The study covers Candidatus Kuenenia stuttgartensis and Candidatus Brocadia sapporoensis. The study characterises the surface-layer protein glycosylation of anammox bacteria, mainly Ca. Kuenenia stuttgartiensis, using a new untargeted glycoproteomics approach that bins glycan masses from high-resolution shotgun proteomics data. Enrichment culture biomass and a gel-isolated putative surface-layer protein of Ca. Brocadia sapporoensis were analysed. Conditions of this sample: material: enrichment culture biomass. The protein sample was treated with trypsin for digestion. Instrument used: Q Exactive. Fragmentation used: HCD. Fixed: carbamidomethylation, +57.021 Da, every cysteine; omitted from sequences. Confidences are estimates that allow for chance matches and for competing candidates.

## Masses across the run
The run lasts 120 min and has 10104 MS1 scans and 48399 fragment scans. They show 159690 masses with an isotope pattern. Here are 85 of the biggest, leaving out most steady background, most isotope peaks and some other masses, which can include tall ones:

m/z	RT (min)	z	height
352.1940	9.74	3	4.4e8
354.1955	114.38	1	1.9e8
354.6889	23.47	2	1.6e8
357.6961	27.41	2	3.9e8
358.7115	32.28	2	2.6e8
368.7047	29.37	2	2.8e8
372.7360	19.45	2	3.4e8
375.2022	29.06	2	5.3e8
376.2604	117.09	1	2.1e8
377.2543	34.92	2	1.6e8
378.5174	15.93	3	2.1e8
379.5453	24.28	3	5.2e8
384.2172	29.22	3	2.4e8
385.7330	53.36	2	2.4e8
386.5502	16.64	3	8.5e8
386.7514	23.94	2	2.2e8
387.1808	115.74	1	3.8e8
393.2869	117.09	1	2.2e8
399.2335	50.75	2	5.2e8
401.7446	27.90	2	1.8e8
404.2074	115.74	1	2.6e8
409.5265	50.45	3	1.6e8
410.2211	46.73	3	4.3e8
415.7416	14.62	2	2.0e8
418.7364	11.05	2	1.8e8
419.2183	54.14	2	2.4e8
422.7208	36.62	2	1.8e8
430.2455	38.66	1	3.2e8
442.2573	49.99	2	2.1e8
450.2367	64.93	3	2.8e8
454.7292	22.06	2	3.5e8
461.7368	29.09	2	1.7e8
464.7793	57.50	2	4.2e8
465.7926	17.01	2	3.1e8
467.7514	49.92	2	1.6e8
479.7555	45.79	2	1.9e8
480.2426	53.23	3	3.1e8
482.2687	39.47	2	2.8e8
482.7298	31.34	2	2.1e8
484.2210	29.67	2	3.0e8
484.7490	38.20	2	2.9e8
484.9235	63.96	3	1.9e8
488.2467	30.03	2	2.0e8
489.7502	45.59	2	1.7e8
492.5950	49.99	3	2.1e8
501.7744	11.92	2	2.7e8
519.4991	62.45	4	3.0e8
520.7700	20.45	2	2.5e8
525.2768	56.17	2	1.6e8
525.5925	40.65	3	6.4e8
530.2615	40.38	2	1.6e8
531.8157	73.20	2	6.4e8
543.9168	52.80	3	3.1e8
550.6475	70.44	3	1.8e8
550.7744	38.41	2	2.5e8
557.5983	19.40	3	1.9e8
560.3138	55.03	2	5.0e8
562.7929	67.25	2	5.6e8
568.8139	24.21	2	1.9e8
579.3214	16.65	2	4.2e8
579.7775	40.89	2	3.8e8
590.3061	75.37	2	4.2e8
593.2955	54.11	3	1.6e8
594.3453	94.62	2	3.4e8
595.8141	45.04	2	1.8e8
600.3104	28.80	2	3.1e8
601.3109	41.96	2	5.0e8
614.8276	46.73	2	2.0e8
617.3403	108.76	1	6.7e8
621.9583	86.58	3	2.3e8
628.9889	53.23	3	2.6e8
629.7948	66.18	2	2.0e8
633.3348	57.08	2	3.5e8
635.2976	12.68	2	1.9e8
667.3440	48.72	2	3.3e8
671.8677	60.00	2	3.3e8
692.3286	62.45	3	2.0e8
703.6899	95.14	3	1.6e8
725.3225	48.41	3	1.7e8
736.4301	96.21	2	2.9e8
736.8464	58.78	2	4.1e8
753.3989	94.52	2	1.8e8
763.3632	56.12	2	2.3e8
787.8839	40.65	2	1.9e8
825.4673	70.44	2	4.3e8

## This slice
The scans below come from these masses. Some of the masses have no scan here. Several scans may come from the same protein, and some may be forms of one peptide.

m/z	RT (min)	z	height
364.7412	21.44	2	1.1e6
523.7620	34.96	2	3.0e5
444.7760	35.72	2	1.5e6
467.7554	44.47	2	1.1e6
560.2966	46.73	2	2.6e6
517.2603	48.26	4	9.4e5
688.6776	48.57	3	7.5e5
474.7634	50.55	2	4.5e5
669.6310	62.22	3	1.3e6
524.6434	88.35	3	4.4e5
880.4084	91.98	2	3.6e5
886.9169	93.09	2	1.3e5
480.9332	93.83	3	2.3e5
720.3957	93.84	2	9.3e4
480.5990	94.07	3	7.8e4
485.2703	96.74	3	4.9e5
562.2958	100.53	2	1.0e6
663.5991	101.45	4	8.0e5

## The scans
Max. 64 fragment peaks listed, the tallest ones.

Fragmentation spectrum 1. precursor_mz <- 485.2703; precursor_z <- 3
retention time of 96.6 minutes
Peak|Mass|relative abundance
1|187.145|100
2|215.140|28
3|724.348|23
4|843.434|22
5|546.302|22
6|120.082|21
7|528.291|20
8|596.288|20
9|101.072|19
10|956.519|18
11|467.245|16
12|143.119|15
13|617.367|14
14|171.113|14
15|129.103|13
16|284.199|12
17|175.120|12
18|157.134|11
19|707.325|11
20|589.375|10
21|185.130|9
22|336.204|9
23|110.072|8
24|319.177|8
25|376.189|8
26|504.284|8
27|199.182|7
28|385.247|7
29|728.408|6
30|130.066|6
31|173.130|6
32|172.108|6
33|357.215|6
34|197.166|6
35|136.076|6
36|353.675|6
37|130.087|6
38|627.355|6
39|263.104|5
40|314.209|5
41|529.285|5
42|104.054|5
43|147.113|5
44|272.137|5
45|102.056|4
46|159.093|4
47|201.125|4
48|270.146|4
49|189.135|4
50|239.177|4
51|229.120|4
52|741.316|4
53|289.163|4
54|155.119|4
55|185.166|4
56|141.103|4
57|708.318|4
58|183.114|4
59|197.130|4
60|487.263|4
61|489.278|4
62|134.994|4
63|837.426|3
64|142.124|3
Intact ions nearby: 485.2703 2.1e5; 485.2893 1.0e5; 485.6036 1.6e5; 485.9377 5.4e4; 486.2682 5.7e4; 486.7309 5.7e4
Assignments:
imm(Q) 101.072
imm(E) 102.056
imm(M) 104.054
imm(F) 120.082
y1-NH3 172.108
y1 189.135
y2-NH3 319.177
y2 336.204
y5-H2O++ 353.675
b3 357.215
LDF internal 376.189
y3 467.245
b4 504.284
a5 589.375
y4 596.288
b5 617.367
y5-NH3 707.325
y5 724.348
y6 837.426
Candidate sequences:
1. KLDFIIQEMFR[Methyl] [0.90]

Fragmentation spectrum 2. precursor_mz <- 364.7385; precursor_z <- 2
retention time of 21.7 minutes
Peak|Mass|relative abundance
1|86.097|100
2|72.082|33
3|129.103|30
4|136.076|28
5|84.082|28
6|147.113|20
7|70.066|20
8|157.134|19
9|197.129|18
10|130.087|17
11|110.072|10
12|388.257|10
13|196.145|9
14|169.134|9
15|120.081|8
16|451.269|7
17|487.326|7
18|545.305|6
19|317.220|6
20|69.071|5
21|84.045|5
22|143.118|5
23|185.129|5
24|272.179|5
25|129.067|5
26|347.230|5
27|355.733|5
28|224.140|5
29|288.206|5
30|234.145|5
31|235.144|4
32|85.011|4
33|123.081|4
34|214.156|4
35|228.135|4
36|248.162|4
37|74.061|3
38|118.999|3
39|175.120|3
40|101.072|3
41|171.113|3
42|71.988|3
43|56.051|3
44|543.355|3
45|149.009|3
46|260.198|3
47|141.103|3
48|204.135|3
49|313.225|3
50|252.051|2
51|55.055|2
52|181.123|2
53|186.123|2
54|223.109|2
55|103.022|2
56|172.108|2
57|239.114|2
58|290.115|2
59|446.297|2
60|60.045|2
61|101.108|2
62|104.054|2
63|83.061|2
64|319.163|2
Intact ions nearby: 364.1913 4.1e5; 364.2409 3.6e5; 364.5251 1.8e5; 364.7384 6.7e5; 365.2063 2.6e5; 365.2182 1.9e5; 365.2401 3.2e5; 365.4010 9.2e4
Assignments:
imm(V) 72.082
imm(Q-NH3) 84.045
imm(K-NH3) 84.082
imm(L/I) 86.097
a1 101.072
imm(K) 101.108
AG internal 129.067
y1-H2O 129.103
y1-NH3 130.087
VA-CO internal 143.118
y1 147.113
VA internal 171.113
a2 214.156
b2-H2O 224.140
VAG internal 228.135
y2 260.198
a3 313.225
y3 317.220
precursor-H2O++ 355.733
y4 388.257
b5-H2O 451.269
y5 487.326
Candidate sequences:
1. QIVAGIK [0.98]

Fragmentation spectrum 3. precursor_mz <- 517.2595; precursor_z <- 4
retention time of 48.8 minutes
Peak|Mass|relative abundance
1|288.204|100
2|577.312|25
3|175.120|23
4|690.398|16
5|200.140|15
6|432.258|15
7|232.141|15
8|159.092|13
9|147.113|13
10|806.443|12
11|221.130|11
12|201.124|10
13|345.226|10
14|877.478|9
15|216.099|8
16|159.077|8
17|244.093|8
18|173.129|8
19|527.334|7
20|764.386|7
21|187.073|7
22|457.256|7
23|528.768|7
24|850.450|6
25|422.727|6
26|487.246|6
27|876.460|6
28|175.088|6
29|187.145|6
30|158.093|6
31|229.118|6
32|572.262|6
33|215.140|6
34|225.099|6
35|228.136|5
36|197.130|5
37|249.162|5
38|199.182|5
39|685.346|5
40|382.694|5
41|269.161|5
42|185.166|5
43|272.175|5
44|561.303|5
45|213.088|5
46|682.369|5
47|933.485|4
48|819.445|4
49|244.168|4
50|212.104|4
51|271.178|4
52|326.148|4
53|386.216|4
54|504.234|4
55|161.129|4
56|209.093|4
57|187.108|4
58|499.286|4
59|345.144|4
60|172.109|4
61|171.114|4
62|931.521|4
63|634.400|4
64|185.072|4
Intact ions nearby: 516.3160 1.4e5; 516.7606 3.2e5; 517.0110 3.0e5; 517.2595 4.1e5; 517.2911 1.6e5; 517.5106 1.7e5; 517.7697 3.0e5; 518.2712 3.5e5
Assignments:
y1-NH3 158.093
y1 175.120
b2 225.099
b4-H2O++ 229.118
y2 232.141
y3 345.226
b7++ 422.727
y4 432.258
b8++ 487.246
b9-H2O++ 528.768
y5 561.303
Candidate sequences:
1. SHIHQLQETLDSNESIGR with an M+2 precursor [0.55]
2. SHIHQLQETLDSN[Deamidated]ESIGR with an M+1 precursor [0.35]
Either deamidation, or the instrument picked a heavier isotope.

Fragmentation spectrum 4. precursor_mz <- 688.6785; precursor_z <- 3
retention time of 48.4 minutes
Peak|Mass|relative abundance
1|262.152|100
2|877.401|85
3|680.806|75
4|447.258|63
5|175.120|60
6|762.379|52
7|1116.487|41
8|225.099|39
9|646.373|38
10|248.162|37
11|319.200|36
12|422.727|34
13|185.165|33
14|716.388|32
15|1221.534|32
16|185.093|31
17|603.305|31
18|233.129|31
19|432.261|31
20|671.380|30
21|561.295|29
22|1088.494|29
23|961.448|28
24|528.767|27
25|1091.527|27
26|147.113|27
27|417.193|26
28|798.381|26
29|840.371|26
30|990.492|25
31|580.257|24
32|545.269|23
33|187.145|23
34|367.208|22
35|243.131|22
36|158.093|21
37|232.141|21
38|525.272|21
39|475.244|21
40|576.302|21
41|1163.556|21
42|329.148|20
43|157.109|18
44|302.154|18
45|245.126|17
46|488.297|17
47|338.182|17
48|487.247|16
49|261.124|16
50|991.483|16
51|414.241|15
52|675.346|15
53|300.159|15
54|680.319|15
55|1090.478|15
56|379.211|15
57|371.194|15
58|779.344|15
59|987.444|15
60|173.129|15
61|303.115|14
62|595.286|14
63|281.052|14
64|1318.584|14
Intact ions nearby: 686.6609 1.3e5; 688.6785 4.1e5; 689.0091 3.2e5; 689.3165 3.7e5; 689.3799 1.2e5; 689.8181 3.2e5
Assignments:
y1-H2O 157.109
y1-NH3 158.093
y1 175.120
b2 225.099
y2 232.141
b5++ 302.154
b3 338.182
LQE internal 371.194
IHQ internal 379.211
y4-H2O 414.241
b7++ 422.727
y4 432.261
b4 475.244
b8++ 487.247
b9-H2O++ 528.767
y5 561.295
b5 603.305
y6 675.346
b6 716.388
y7 762.379
y8 877.401
y9 990.492
y10 1091.527
Candidate sequences:
1. SHIHQLQETLDSNESIGR [0.99]

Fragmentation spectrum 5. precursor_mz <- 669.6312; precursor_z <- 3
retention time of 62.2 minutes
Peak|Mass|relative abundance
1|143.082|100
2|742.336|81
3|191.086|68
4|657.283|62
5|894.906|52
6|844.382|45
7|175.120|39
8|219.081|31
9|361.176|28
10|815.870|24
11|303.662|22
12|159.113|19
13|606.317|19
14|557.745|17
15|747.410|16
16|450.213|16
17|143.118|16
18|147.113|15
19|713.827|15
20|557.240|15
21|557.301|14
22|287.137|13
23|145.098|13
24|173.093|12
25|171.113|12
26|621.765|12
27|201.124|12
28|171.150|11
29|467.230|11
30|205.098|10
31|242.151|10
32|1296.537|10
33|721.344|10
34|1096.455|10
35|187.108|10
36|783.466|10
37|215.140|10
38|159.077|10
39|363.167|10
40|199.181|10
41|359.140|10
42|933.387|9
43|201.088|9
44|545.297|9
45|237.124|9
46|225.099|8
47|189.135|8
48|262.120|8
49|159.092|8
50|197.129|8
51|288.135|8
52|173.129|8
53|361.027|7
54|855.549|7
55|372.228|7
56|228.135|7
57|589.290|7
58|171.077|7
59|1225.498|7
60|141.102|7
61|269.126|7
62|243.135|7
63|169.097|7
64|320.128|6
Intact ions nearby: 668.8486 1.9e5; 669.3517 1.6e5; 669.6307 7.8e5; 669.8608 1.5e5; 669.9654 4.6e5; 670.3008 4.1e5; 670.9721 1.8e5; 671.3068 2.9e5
Assignments:
GI-CO internal 143.118
TG internal 159.077
GI internal 171.113
AE-CO internal 173.093
y1 175.120
a2 191.086
AE internal 201.088
GF internal 205.098
b2 219.081
GIA internal 242.151
GFG internal 262.120
y5++ 303.662
b3 320.128
b4-H2O 359.140
y6++ 361.176
TGFG internal 363.167
y4 450.213
y9++ 557.240
y9++ isotope 557.745
y5-NH3 589.290
y5 606.317
y10++ 621.765
y11++ 657.283
y12++ 713.827
y6 721.344
y13++ 742.336
y14++ 815.870
y15++ 844.382
y16++ 894.906
y8-NH3 933.387
y9-NH3 1096.455
y10-NH3 1225.498
y11-NH3 1296.537
Candidate sequences:
1. SMTGFGIAEYNDDRGSMR [0.99]

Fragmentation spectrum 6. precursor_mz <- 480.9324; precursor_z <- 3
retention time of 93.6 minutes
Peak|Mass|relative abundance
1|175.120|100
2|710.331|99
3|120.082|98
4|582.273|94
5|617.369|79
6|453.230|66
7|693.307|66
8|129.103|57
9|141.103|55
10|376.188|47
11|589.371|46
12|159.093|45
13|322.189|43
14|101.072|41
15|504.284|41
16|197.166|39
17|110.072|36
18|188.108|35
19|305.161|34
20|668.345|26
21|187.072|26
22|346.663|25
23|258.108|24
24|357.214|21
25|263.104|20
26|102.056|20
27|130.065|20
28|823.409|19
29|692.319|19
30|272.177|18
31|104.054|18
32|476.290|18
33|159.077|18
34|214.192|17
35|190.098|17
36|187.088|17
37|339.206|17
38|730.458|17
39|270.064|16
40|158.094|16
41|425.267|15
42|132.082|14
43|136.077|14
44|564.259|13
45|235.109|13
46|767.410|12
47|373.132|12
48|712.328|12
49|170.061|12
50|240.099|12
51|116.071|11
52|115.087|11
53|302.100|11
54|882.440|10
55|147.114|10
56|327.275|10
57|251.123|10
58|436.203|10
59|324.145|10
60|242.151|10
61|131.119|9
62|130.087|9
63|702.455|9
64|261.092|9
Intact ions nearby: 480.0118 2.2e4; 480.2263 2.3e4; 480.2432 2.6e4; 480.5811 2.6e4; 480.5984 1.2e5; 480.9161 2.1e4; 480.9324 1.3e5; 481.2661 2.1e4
Assignments:
imm(Q) 101.072
imm(E) 102.056
imm(M) 104.054
imm(F) 120.082
y1-NH3 158.094
y1 175.120
a2 214.192
DF-CO internal 235.109
QE-H2O internal 240.099
IQ internal 242.151
QE internal 258.108
EM internal 261.092
DF internal 263.104
y2-NH3 305.161
y2 322.189
b3-H2O 339.206
y5-H2O++ 346.663
b3 357.214
LDF internal 376.188
y3-NH3 436.203
y3 453.230
a4 476.290
b4 504.284
y4-H2O 564.259
y4 582.273
a5 589.371
b5 617.369
y5-H2O 692.319
y5-NH3 693.307
a6 702.455
y5 710.331
b6 730.458
y6 823.409
Candidate sequences:
1. KLDFIIQEMFR with an M+1 precursor [0.99]

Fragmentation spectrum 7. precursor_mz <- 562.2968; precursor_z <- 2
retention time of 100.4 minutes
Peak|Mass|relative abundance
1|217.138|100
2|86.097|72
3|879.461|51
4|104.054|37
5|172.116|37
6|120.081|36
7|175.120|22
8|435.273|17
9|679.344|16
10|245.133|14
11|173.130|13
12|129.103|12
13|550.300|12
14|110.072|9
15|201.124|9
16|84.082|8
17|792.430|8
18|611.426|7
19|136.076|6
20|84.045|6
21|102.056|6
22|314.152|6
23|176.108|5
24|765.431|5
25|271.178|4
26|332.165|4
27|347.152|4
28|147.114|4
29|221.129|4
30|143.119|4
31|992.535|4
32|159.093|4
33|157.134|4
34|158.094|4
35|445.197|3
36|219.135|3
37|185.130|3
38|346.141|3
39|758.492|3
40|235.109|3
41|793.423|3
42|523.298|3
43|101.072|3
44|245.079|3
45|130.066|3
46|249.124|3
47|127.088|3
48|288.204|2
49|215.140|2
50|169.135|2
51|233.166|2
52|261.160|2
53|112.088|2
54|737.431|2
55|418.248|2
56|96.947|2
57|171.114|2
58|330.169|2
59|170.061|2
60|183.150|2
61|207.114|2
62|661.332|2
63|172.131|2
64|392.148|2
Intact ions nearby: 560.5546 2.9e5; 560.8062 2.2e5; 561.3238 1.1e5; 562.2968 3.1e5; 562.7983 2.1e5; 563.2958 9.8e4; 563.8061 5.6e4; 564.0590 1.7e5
Assignments:
imm(E-H2O) 84.045
imm(L/I) 86.097
imm(E) 102.056
imm(M) 104.054
imm(R-NH3) 112.088
imm(F) 120.081
y1-NH3 158.094
IS-CO internal 173.130
y1 175.120
IS internal 201.124
a2 217.138
FL-CO internal 233.166
ED internal 245.079
b2 245.133
FL internal 261.160
y2-NH3 271.178
y2 288.204
b3-H2O 314.152
SIE internal 330.169
b3 332.165
EDF internal 392.148
y3-NH3 418.248
y3 435.273
SIED internal 445.197
y4 550.300
y5-H2O 661.332
y5 679.344
y6 792.430
y7 879.461
Candidate sequences:
1. MISIEDFLR [0.99]

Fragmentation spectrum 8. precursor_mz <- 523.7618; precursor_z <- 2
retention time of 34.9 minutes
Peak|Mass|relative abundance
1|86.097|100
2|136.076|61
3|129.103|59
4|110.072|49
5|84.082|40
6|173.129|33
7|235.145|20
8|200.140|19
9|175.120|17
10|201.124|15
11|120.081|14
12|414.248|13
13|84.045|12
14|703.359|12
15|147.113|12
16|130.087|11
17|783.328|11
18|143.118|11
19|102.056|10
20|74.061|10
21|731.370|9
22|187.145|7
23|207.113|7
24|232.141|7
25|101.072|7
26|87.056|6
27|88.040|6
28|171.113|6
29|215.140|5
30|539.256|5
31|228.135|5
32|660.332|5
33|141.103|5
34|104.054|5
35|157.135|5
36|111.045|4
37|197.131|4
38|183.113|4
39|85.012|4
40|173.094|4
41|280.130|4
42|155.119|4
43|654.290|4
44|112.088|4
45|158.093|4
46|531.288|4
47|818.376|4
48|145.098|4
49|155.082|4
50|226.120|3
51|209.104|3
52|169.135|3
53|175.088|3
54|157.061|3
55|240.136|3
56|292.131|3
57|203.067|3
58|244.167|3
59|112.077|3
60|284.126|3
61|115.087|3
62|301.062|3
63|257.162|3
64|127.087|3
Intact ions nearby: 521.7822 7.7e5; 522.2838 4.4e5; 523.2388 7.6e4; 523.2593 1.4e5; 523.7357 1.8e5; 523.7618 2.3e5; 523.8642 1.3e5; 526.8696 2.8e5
Assignments:
imm(E-H2O) 84.045
imm(L/I) 86.097
imm(N) 87.056
imm(D) 88.040
imm(E) 102.056
imm(R-NH3) 112.088
y1-NH3 158.093
y1 175.120
b2 203.067
y4 531.288
y5 660.332
y6 731.370
Candidate sequences:
1. SDIAEEINR [0.99]

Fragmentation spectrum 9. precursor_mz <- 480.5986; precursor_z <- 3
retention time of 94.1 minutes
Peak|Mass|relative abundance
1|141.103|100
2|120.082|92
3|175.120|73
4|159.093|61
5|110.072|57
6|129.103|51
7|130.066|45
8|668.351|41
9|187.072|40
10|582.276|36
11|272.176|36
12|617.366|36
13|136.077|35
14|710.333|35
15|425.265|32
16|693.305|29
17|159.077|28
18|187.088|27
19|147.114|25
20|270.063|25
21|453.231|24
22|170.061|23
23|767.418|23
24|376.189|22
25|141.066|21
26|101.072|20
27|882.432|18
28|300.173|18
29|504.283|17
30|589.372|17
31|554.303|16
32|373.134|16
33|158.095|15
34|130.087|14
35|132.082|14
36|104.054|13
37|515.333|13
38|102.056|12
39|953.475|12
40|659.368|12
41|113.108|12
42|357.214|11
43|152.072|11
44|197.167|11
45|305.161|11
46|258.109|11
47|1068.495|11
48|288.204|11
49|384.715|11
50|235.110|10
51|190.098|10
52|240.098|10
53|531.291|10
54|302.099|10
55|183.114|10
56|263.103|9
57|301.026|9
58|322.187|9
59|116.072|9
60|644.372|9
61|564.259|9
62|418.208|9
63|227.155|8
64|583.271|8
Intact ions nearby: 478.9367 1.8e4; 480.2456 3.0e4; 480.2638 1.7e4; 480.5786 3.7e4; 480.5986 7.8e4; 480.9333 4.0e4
Against scan 1, the neutral mass is about 14.02 Da lighter. Shared peaks include scan 1's b3, b4 and b5. Moved by the same mass: scan 1's y1 to 175.120, y2 to 322.187, y3 to 453.231, y4 to 582.276, y5 to 710.333.
Assignments:
imm(Q) 101.072
imm(E) 102.056
imm(M) 104.054
imm(F) 120.082
y1-NH3 158.095
y1 175.120
y2-NH3 305.161
y2 322.187
b3 357.214
LDF internal 376.189
y3 453.231
b4 504.283
y4-H2O 564.259
y4 582.276
a5 589.372
b5 617.366
y5-NH3 693.305
y5 710.333
Candidate sequences:
1. KLDFIIQEMFR [0.99]
Likely also present: LWADADVNEHLR/3 at m/z 480.24, with y2 288.204, b2 300.173, y3 425.265, y4 554.303, y5 668.351, y6 767.418

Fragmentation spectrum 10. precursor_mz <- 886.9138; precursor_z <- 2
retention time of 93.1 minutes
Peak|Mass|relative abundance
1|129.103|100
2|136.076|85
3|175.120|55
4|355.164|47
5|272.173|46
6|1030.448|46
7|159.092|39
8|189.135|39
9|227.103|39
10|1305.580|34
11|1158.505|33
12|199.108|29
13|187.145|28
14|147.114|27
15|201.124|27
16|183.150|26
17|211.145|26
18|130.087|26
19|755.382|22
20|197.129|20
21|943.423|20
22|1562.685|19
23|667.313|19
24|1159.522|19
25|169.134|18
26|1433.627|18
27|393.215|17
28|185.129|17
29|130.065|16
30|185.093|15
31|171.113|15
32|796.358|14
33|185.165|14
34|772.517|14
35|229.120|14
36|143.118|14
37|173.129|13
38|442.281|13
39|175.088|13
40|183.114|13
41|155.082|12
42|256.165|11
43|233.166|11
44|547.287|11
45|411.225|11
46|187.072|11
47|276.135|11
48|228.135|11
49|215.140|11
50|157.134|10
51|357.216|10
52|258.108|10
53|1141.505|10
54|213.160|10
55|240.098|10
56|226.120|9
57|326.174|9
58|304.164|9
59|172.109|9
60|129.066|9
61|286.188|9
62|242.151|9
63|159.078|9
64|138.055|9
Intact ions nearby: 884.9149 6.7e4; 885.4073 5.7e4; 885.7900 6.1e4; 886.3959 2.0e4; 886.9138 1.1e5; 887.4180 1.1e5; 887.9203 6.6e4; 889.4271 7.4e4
Assignments: no ion series assigned
Candidate sequences: not identified

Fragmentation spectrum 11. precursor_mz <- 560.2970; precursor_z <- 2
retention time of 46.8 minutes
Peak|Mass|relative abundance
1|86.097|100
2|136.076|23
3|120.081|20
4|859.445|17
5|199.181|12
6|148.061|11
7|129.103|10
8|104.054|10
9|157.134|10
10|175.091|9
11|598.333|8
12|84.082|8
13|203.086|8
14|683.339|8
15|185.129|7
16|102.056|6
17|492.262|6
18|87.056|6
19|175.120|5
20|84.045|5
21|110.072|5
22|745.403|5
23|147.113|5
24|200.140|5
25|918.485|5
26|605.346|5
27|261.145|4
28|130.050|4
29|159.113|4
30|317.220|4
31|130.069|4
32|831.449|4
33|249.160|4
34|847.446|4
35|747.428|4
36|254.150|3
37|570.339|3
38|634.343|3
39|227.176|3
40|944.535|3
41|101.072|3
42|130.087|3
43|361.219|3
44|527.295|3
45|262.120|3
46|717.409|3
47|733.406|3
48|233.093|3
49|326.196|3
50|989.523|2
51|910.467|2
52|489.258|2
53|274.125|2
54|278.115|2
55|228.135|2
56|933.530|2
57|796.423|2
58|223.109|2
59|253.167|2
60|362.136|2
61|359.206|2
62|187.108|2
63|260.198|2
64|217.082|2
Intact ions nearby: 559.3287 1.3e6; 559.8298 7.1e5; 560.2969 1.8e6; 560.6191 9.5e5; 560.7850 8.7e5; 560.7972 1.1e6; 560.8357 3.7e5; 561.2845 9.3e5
Assignments:
imm(E-H2O) 84.045
imm(L/I) 86.097
imm(N) 87.056
imm(Q) 101.072
imm(E) 102.056
imm(F) 120.081
y1-H2O 130.050
y1 148.061
NI-CO internal 200.140
NI internal 228.135
b2-NH3 253.167
y2 261.145
FN internal 262.120
b4 527.295
a5 570.339
b5 598.333
a6 717.409
b6 745.403
a7 831.449
b7 859.445
Candidate sequences:
1. IREQAFNIE [0.99]
Likely also present: MAANQLMSVR/2 at m/z 560.79, with y1 175.120, b2 203.086, b3 274.125, y3 361.219, y4 492.262, y5 605.346, y6 733.406, y7 847.446, y8 918.485, y9 989.523

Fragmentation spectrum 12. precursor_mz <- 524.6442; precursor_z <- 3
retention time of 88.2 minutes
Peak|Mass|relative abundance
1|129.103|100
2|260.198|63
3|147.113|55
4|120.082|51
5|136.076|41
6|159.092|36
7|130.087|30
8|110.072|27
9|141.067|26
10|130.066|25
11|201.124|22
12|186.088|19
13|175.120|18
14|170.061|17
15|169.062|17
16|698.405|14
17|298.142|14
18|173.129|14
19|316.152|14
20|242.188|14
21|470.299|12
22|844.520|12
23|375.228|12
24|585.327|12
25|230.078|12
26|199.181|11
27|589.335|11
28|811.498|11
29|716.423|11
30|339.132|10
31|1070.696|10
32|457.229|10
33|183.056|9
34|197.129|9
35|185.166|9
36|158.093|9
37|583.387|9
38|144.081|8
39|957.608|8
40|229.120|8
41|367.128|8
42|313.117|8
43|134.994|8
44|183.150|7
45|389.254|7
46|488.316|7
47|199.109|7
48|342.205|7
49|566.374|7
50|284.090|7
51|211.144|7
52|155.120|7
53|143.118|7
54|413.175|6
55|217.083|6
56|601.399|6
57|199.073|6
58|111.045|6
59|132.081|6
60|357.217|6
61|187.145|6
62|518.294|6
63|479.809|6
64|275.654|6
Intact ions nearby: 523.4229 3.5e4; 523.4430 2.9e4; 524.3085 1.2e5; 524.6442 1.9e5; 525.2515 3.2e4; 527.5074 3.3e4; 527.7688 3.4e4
Assignments:
y1-H2O 129.103
y1-NH3 130.087
y1 147.113
a2 158.093
b2-NH3 169.062
b2 186.088
y2-H2O 242.188
y2 260.198
b3-NH3 284.090
DTV-H2O internal 298.142
DTV internal 316.152
DLI internal 342.205
y3-H2O 357.217
y3 375.228
y4-H2O 470.299
y4 488.316
y5-H2O 583.387
y5 601.399
y6-H2O 698.405
y6 716.423
y7 844.520
y8 957.608
y9 1070.696
Candidate sequences:
1. ANDTVLLKDLIDIK with an M+1 precursor [0.99]

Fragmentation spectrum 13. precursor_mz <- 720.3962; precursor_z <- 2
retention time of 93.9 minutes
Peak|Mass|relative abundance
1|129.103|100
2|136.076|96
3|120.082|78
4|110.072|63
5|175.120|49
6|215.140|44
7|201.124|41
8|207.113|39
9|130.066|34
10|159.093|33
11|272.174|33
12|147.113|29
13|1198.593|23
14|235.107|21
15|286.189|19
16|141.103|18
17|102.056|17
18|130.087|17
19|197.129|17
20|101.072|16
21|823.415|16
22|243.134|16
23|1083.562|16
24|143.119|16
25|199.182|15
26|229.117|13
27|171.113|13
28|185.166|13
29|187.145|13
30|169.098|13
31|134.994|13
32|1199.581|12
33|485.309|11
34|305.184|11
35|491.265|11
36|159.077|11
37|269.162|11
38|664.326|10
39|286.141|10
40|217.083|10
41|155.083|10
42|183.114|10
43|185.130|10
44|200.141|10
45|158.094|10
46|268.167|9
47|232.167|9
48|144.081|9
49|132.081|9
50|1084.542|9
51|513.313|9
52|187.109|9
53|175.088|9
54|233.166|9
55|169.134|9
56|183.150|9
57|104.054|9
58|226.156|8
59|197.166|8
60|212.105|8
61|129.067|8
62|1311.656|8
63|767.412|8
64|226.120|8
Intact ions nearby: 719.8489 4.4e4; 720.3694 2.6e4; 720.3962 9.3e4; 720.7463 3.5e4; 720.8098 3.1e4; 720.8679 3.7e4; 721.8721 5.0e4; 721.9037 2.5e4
Assignments:
imm(Q) 101.072
imm(E) 102.056
imm(M) 104.054
imm(F) 120.082
y1-NH3 158.094
y1 175.120
y6 823.415
y8 1083.562
y9 1198.593
y10 1311.656
Candidate sequences:
1. KLDFIIQEMFR [0.99]

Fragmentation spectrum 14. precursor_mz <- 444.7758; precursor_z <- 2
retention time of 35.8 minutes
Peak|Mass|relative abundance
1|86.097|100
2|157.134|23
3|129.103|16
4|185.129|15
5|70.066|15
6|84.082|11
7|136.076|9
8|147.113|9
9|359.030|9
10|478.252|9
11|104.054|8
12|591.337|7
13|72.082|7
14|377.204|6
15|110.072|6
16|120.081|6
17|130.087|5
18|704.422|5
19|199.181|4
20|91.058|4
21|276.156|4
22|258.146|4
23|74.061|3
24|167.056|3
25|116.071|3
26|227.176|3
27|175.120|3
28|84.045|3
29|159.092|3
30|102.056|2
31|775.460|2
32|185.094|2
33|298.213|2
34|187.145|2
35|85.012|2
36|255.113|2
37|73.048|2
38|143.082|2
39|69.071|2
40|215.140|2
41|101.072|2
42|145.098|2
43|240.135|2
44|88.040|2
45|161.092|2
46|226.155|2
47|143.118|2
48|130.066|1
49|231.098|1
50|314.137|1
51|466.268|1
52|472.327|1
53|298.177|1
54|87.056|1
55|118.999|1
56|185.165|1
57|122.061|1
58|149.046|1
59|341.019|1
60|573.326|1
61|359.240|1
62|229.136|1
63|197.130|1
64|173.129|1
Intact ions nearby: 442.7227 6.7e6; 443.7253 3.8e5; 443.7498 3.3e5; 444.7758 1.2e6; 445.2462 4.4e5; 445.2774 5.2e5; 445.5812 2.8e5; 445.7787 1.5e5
Assignments:
imm(T) 74.061
imm(E-H2O) 84.045
imm(K-NH3) 84.082
imm(L/I) 86.097
imm(E) 102.056
y1-H2O 129.103
y1-NH3 130.087
y1 147.113
a2 157.134
b2 185.129
LT-CO internal 187.145
LT-H2O internal 197.130
IL-CO internal 199.181
LT internal 215.140
IL internal 227.176
TE internal 231.098
y2-H2O 258.146
y2 276.156
b3 298.213
y3 377.204
y4 478.252
y5-H2O 573.326
y5 591.337
y6 704.422
y7 775.460
Candidate sequences:
1. LAILTTEK [0.99]

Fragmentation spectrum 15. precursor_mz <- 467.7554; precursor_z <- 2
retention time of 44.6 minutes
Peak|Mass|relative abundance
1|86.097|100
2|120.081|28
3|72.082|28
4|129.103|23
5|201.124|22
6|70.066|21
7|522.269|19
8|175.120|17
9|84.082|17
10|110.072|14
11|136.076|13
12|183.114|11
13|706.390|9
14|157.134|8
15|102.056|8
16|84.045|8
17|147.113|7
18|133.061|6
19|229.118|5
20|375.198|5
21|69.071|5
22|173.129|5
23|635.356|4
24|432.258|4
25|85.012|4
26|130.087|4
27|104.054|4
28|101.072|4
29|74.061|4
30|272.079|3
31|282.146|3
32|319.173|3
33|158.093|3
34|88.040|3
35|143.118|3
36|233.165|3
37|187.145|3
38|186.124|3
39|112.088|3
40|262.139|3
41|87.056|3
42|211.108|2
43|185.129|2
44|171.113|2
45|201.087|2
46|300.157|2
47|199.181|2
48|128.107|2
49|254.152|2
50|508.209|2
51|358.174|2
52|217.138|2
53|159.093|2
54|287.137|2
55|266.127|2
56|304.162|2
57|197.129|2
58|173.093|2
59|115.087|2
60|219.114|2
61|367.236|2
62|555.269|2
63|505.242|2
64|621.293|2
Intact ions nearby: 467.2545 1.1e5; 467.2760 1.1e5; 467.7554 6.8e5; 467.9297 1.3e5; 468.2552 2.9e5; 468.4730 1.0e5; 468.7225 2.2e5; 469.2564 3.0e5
Assignments:
imm(V) 72.082
imm(E-H2O) 84.045
imm(L/I) 86.097
a1 102.056
imm(R-NH3) 112.088
imm(F) 120.081
VA-CO internal 143.118
AI-CO internal 157.134
y1-NH3 158.093
VA internal 171.113
AE-CO internal 173.093
y1 175.120
AI internal 185.129
AE internal 201.087
a2 201.124
b2-H2O 211.108
FA internal 219.114
b2 229.118
b3-H2O 282.146
y2-NH3 287.137
b3 300.157
y2 304.162
y3-NH3 358.174
y3 375.198
y4-NH3 505.242
y4 522.269
y5 635.356
y6 706.390
Candidate sequences:
1. EVAIFAER [0.95]

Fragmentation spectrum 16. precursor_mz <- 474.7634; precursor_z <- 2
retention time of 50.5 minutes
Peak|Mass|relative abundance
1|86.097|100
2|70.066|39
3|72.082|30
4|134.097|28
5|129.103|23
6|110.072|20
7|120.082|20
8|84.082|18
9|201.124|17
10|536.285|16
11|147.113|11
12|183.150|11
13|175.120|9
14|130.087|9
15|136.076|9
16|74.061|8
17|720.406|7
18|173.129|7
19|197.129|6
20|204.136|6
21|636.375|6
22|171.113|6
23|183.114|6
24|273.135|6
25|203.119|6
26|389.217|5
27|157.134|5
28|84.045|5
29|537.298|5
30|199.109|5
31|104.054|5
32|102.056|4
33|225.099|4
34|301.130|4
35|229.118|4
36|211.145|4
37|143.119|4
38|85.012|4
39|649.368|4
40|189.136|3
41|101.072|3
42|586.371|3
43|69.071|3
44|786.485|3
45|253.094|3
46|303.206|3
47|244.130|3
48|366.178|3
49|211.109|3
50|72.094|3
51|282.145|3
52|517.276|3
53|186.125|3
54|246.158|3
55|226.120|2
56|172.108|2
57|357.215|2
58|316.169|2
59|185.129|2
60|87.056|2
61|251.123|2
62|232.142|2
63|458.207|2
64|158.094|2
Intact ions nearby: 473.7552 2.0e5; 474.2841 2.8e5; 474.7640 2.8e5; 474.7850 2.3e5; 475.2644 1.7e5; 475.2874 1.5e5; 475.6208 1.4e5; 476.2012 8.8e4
Against scan 15, the neutral mass is about 14.02 Da heavier. Shared peaks include that scan's b2 and y1. Moved by the same mass: scan 15's y3 to 389.217, y4 to 536.285, y5 to 649.368, y6 to 720.406.
Assignments:
imm(V) 72.082
imm(E-H2O) 84.045
imm(L/I) 86.097
a1 102.056
imm(F) 120.082
VA-CO internal 143.119
AI-CO internal 157.134
y1-NH3 158.094
VA internal 171.113
y1 175.120
AI internal 185.129
a2 201.124
b2-H2O 211.109
b2 229.118
b3-H2O 282.145
y3 389.217
y4 536.285
y5 649.368
y6 720.406
Candidate sequences:
1. EVAIFAE[Methyl]R [0.65]
2. EVAIFAER[Methyl] [0.05]
Too few site-determining ions to place the modification firmly.

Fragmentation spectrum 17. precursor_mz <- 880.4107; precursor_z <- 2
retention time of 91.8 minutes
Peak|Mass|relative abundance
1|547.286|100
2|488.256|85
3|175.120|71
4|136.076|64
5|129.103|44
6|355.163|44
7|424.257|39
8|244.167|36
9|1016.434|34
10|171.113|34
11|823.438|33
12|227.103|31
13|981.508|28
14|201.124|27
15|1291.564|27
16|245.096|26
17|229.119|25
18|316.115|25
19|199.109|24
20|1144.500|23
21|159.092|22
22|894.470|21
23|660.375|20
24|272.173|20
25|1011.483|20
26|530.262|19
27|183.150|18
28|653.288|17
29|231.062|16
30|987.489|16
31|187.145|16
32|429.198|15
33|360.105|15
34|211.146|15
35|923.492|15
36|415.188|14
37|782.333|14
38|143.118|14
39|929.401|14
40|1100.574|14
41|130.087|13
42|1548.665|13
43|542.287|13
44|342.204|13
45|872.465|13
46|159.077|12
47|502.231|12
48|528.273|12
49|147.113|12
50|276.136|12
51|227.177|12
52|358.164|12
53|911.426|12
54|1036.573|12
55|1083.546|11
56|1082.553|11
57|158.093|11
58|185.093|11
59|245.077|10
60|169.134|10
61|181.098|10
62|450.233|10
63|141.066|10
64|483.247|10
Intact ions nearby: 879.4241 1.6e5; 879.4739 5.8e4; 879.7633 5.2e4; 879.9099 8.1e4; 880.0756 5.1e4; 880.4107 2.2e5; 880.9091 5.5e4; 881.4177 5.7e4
Assignments:
y1-NH3 158.093
y1 175.120
a2 183.150
b2 211.146
b4-H2O 450.233
y5 653.288
y6 782.333
y7 929.401
y8 1016.434
y9 1144.500
y10 1291.564
y12 1548.665
Candidate sequences:
1. LPEQFQSFESEFDR with an M+1 precursor [0.99]

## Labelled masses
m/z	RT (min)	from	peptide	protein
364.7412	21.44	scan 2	QIVAGIK	metS
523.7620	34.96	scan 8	SDIAEEINR	yicC
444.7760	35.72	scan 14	LAILTTEK	metS
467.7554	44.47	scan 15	EVAIFAER	yicC
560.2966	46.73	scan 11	IREQAFNIE	yicC
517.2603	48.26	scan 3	SHIHQLQETLDSNESIGR with an M+2 precursor (uncertain)	yicC
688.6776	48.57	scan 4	SHIHQLQETLDSNESIGR	yicC
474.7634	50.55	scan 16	EVAIFAE[Methyl]R (uncertain)	yicC, if the peptide is right
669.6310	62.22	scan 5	SMTGFGIAEYNDDRGSMR	yicC
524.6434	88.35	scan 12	ANDTVLLKDLIDIK with an M+1 precursor	yicC
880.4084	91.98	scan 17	LPEQFQSFESEFDR with an M+1 precursor	yicC
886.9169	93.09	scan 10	unknown	-
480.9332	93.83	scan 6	KLDFIIQEMFR with an M+1 precursor	yicC
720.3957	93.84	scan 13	KLDFIIQEMFR	yicC
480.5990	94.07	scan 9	KLDFIIQEMFR	yicC
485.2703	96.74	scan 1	KLDFIIQEMFR[Methyl]	yicC
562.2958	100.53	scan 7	MISIEDFLR	metS
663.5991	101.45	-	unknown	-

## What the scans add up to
- Scans 1, 3, 4, 5, 6, 8, 9, 11, 12, 13, 15 and 17: 8 peptides of YicC family protein (yicC, Q1Q4T4, Kuenenia stuttgartiensis). These scans cover residues 4-21, 38-51, 211-227, 230-258, 267-280 and 286-294 of its 294 residues. Scan 16 may belong here too.
- Scans 2, 7 and 14: 3 peptides of Methionine--tRNA ligase (metS, Q1Q1P8, Kuenenia stuttgartiensis). These scans cover residues 1-9, 44-50 and 92-99 of its 108 residues.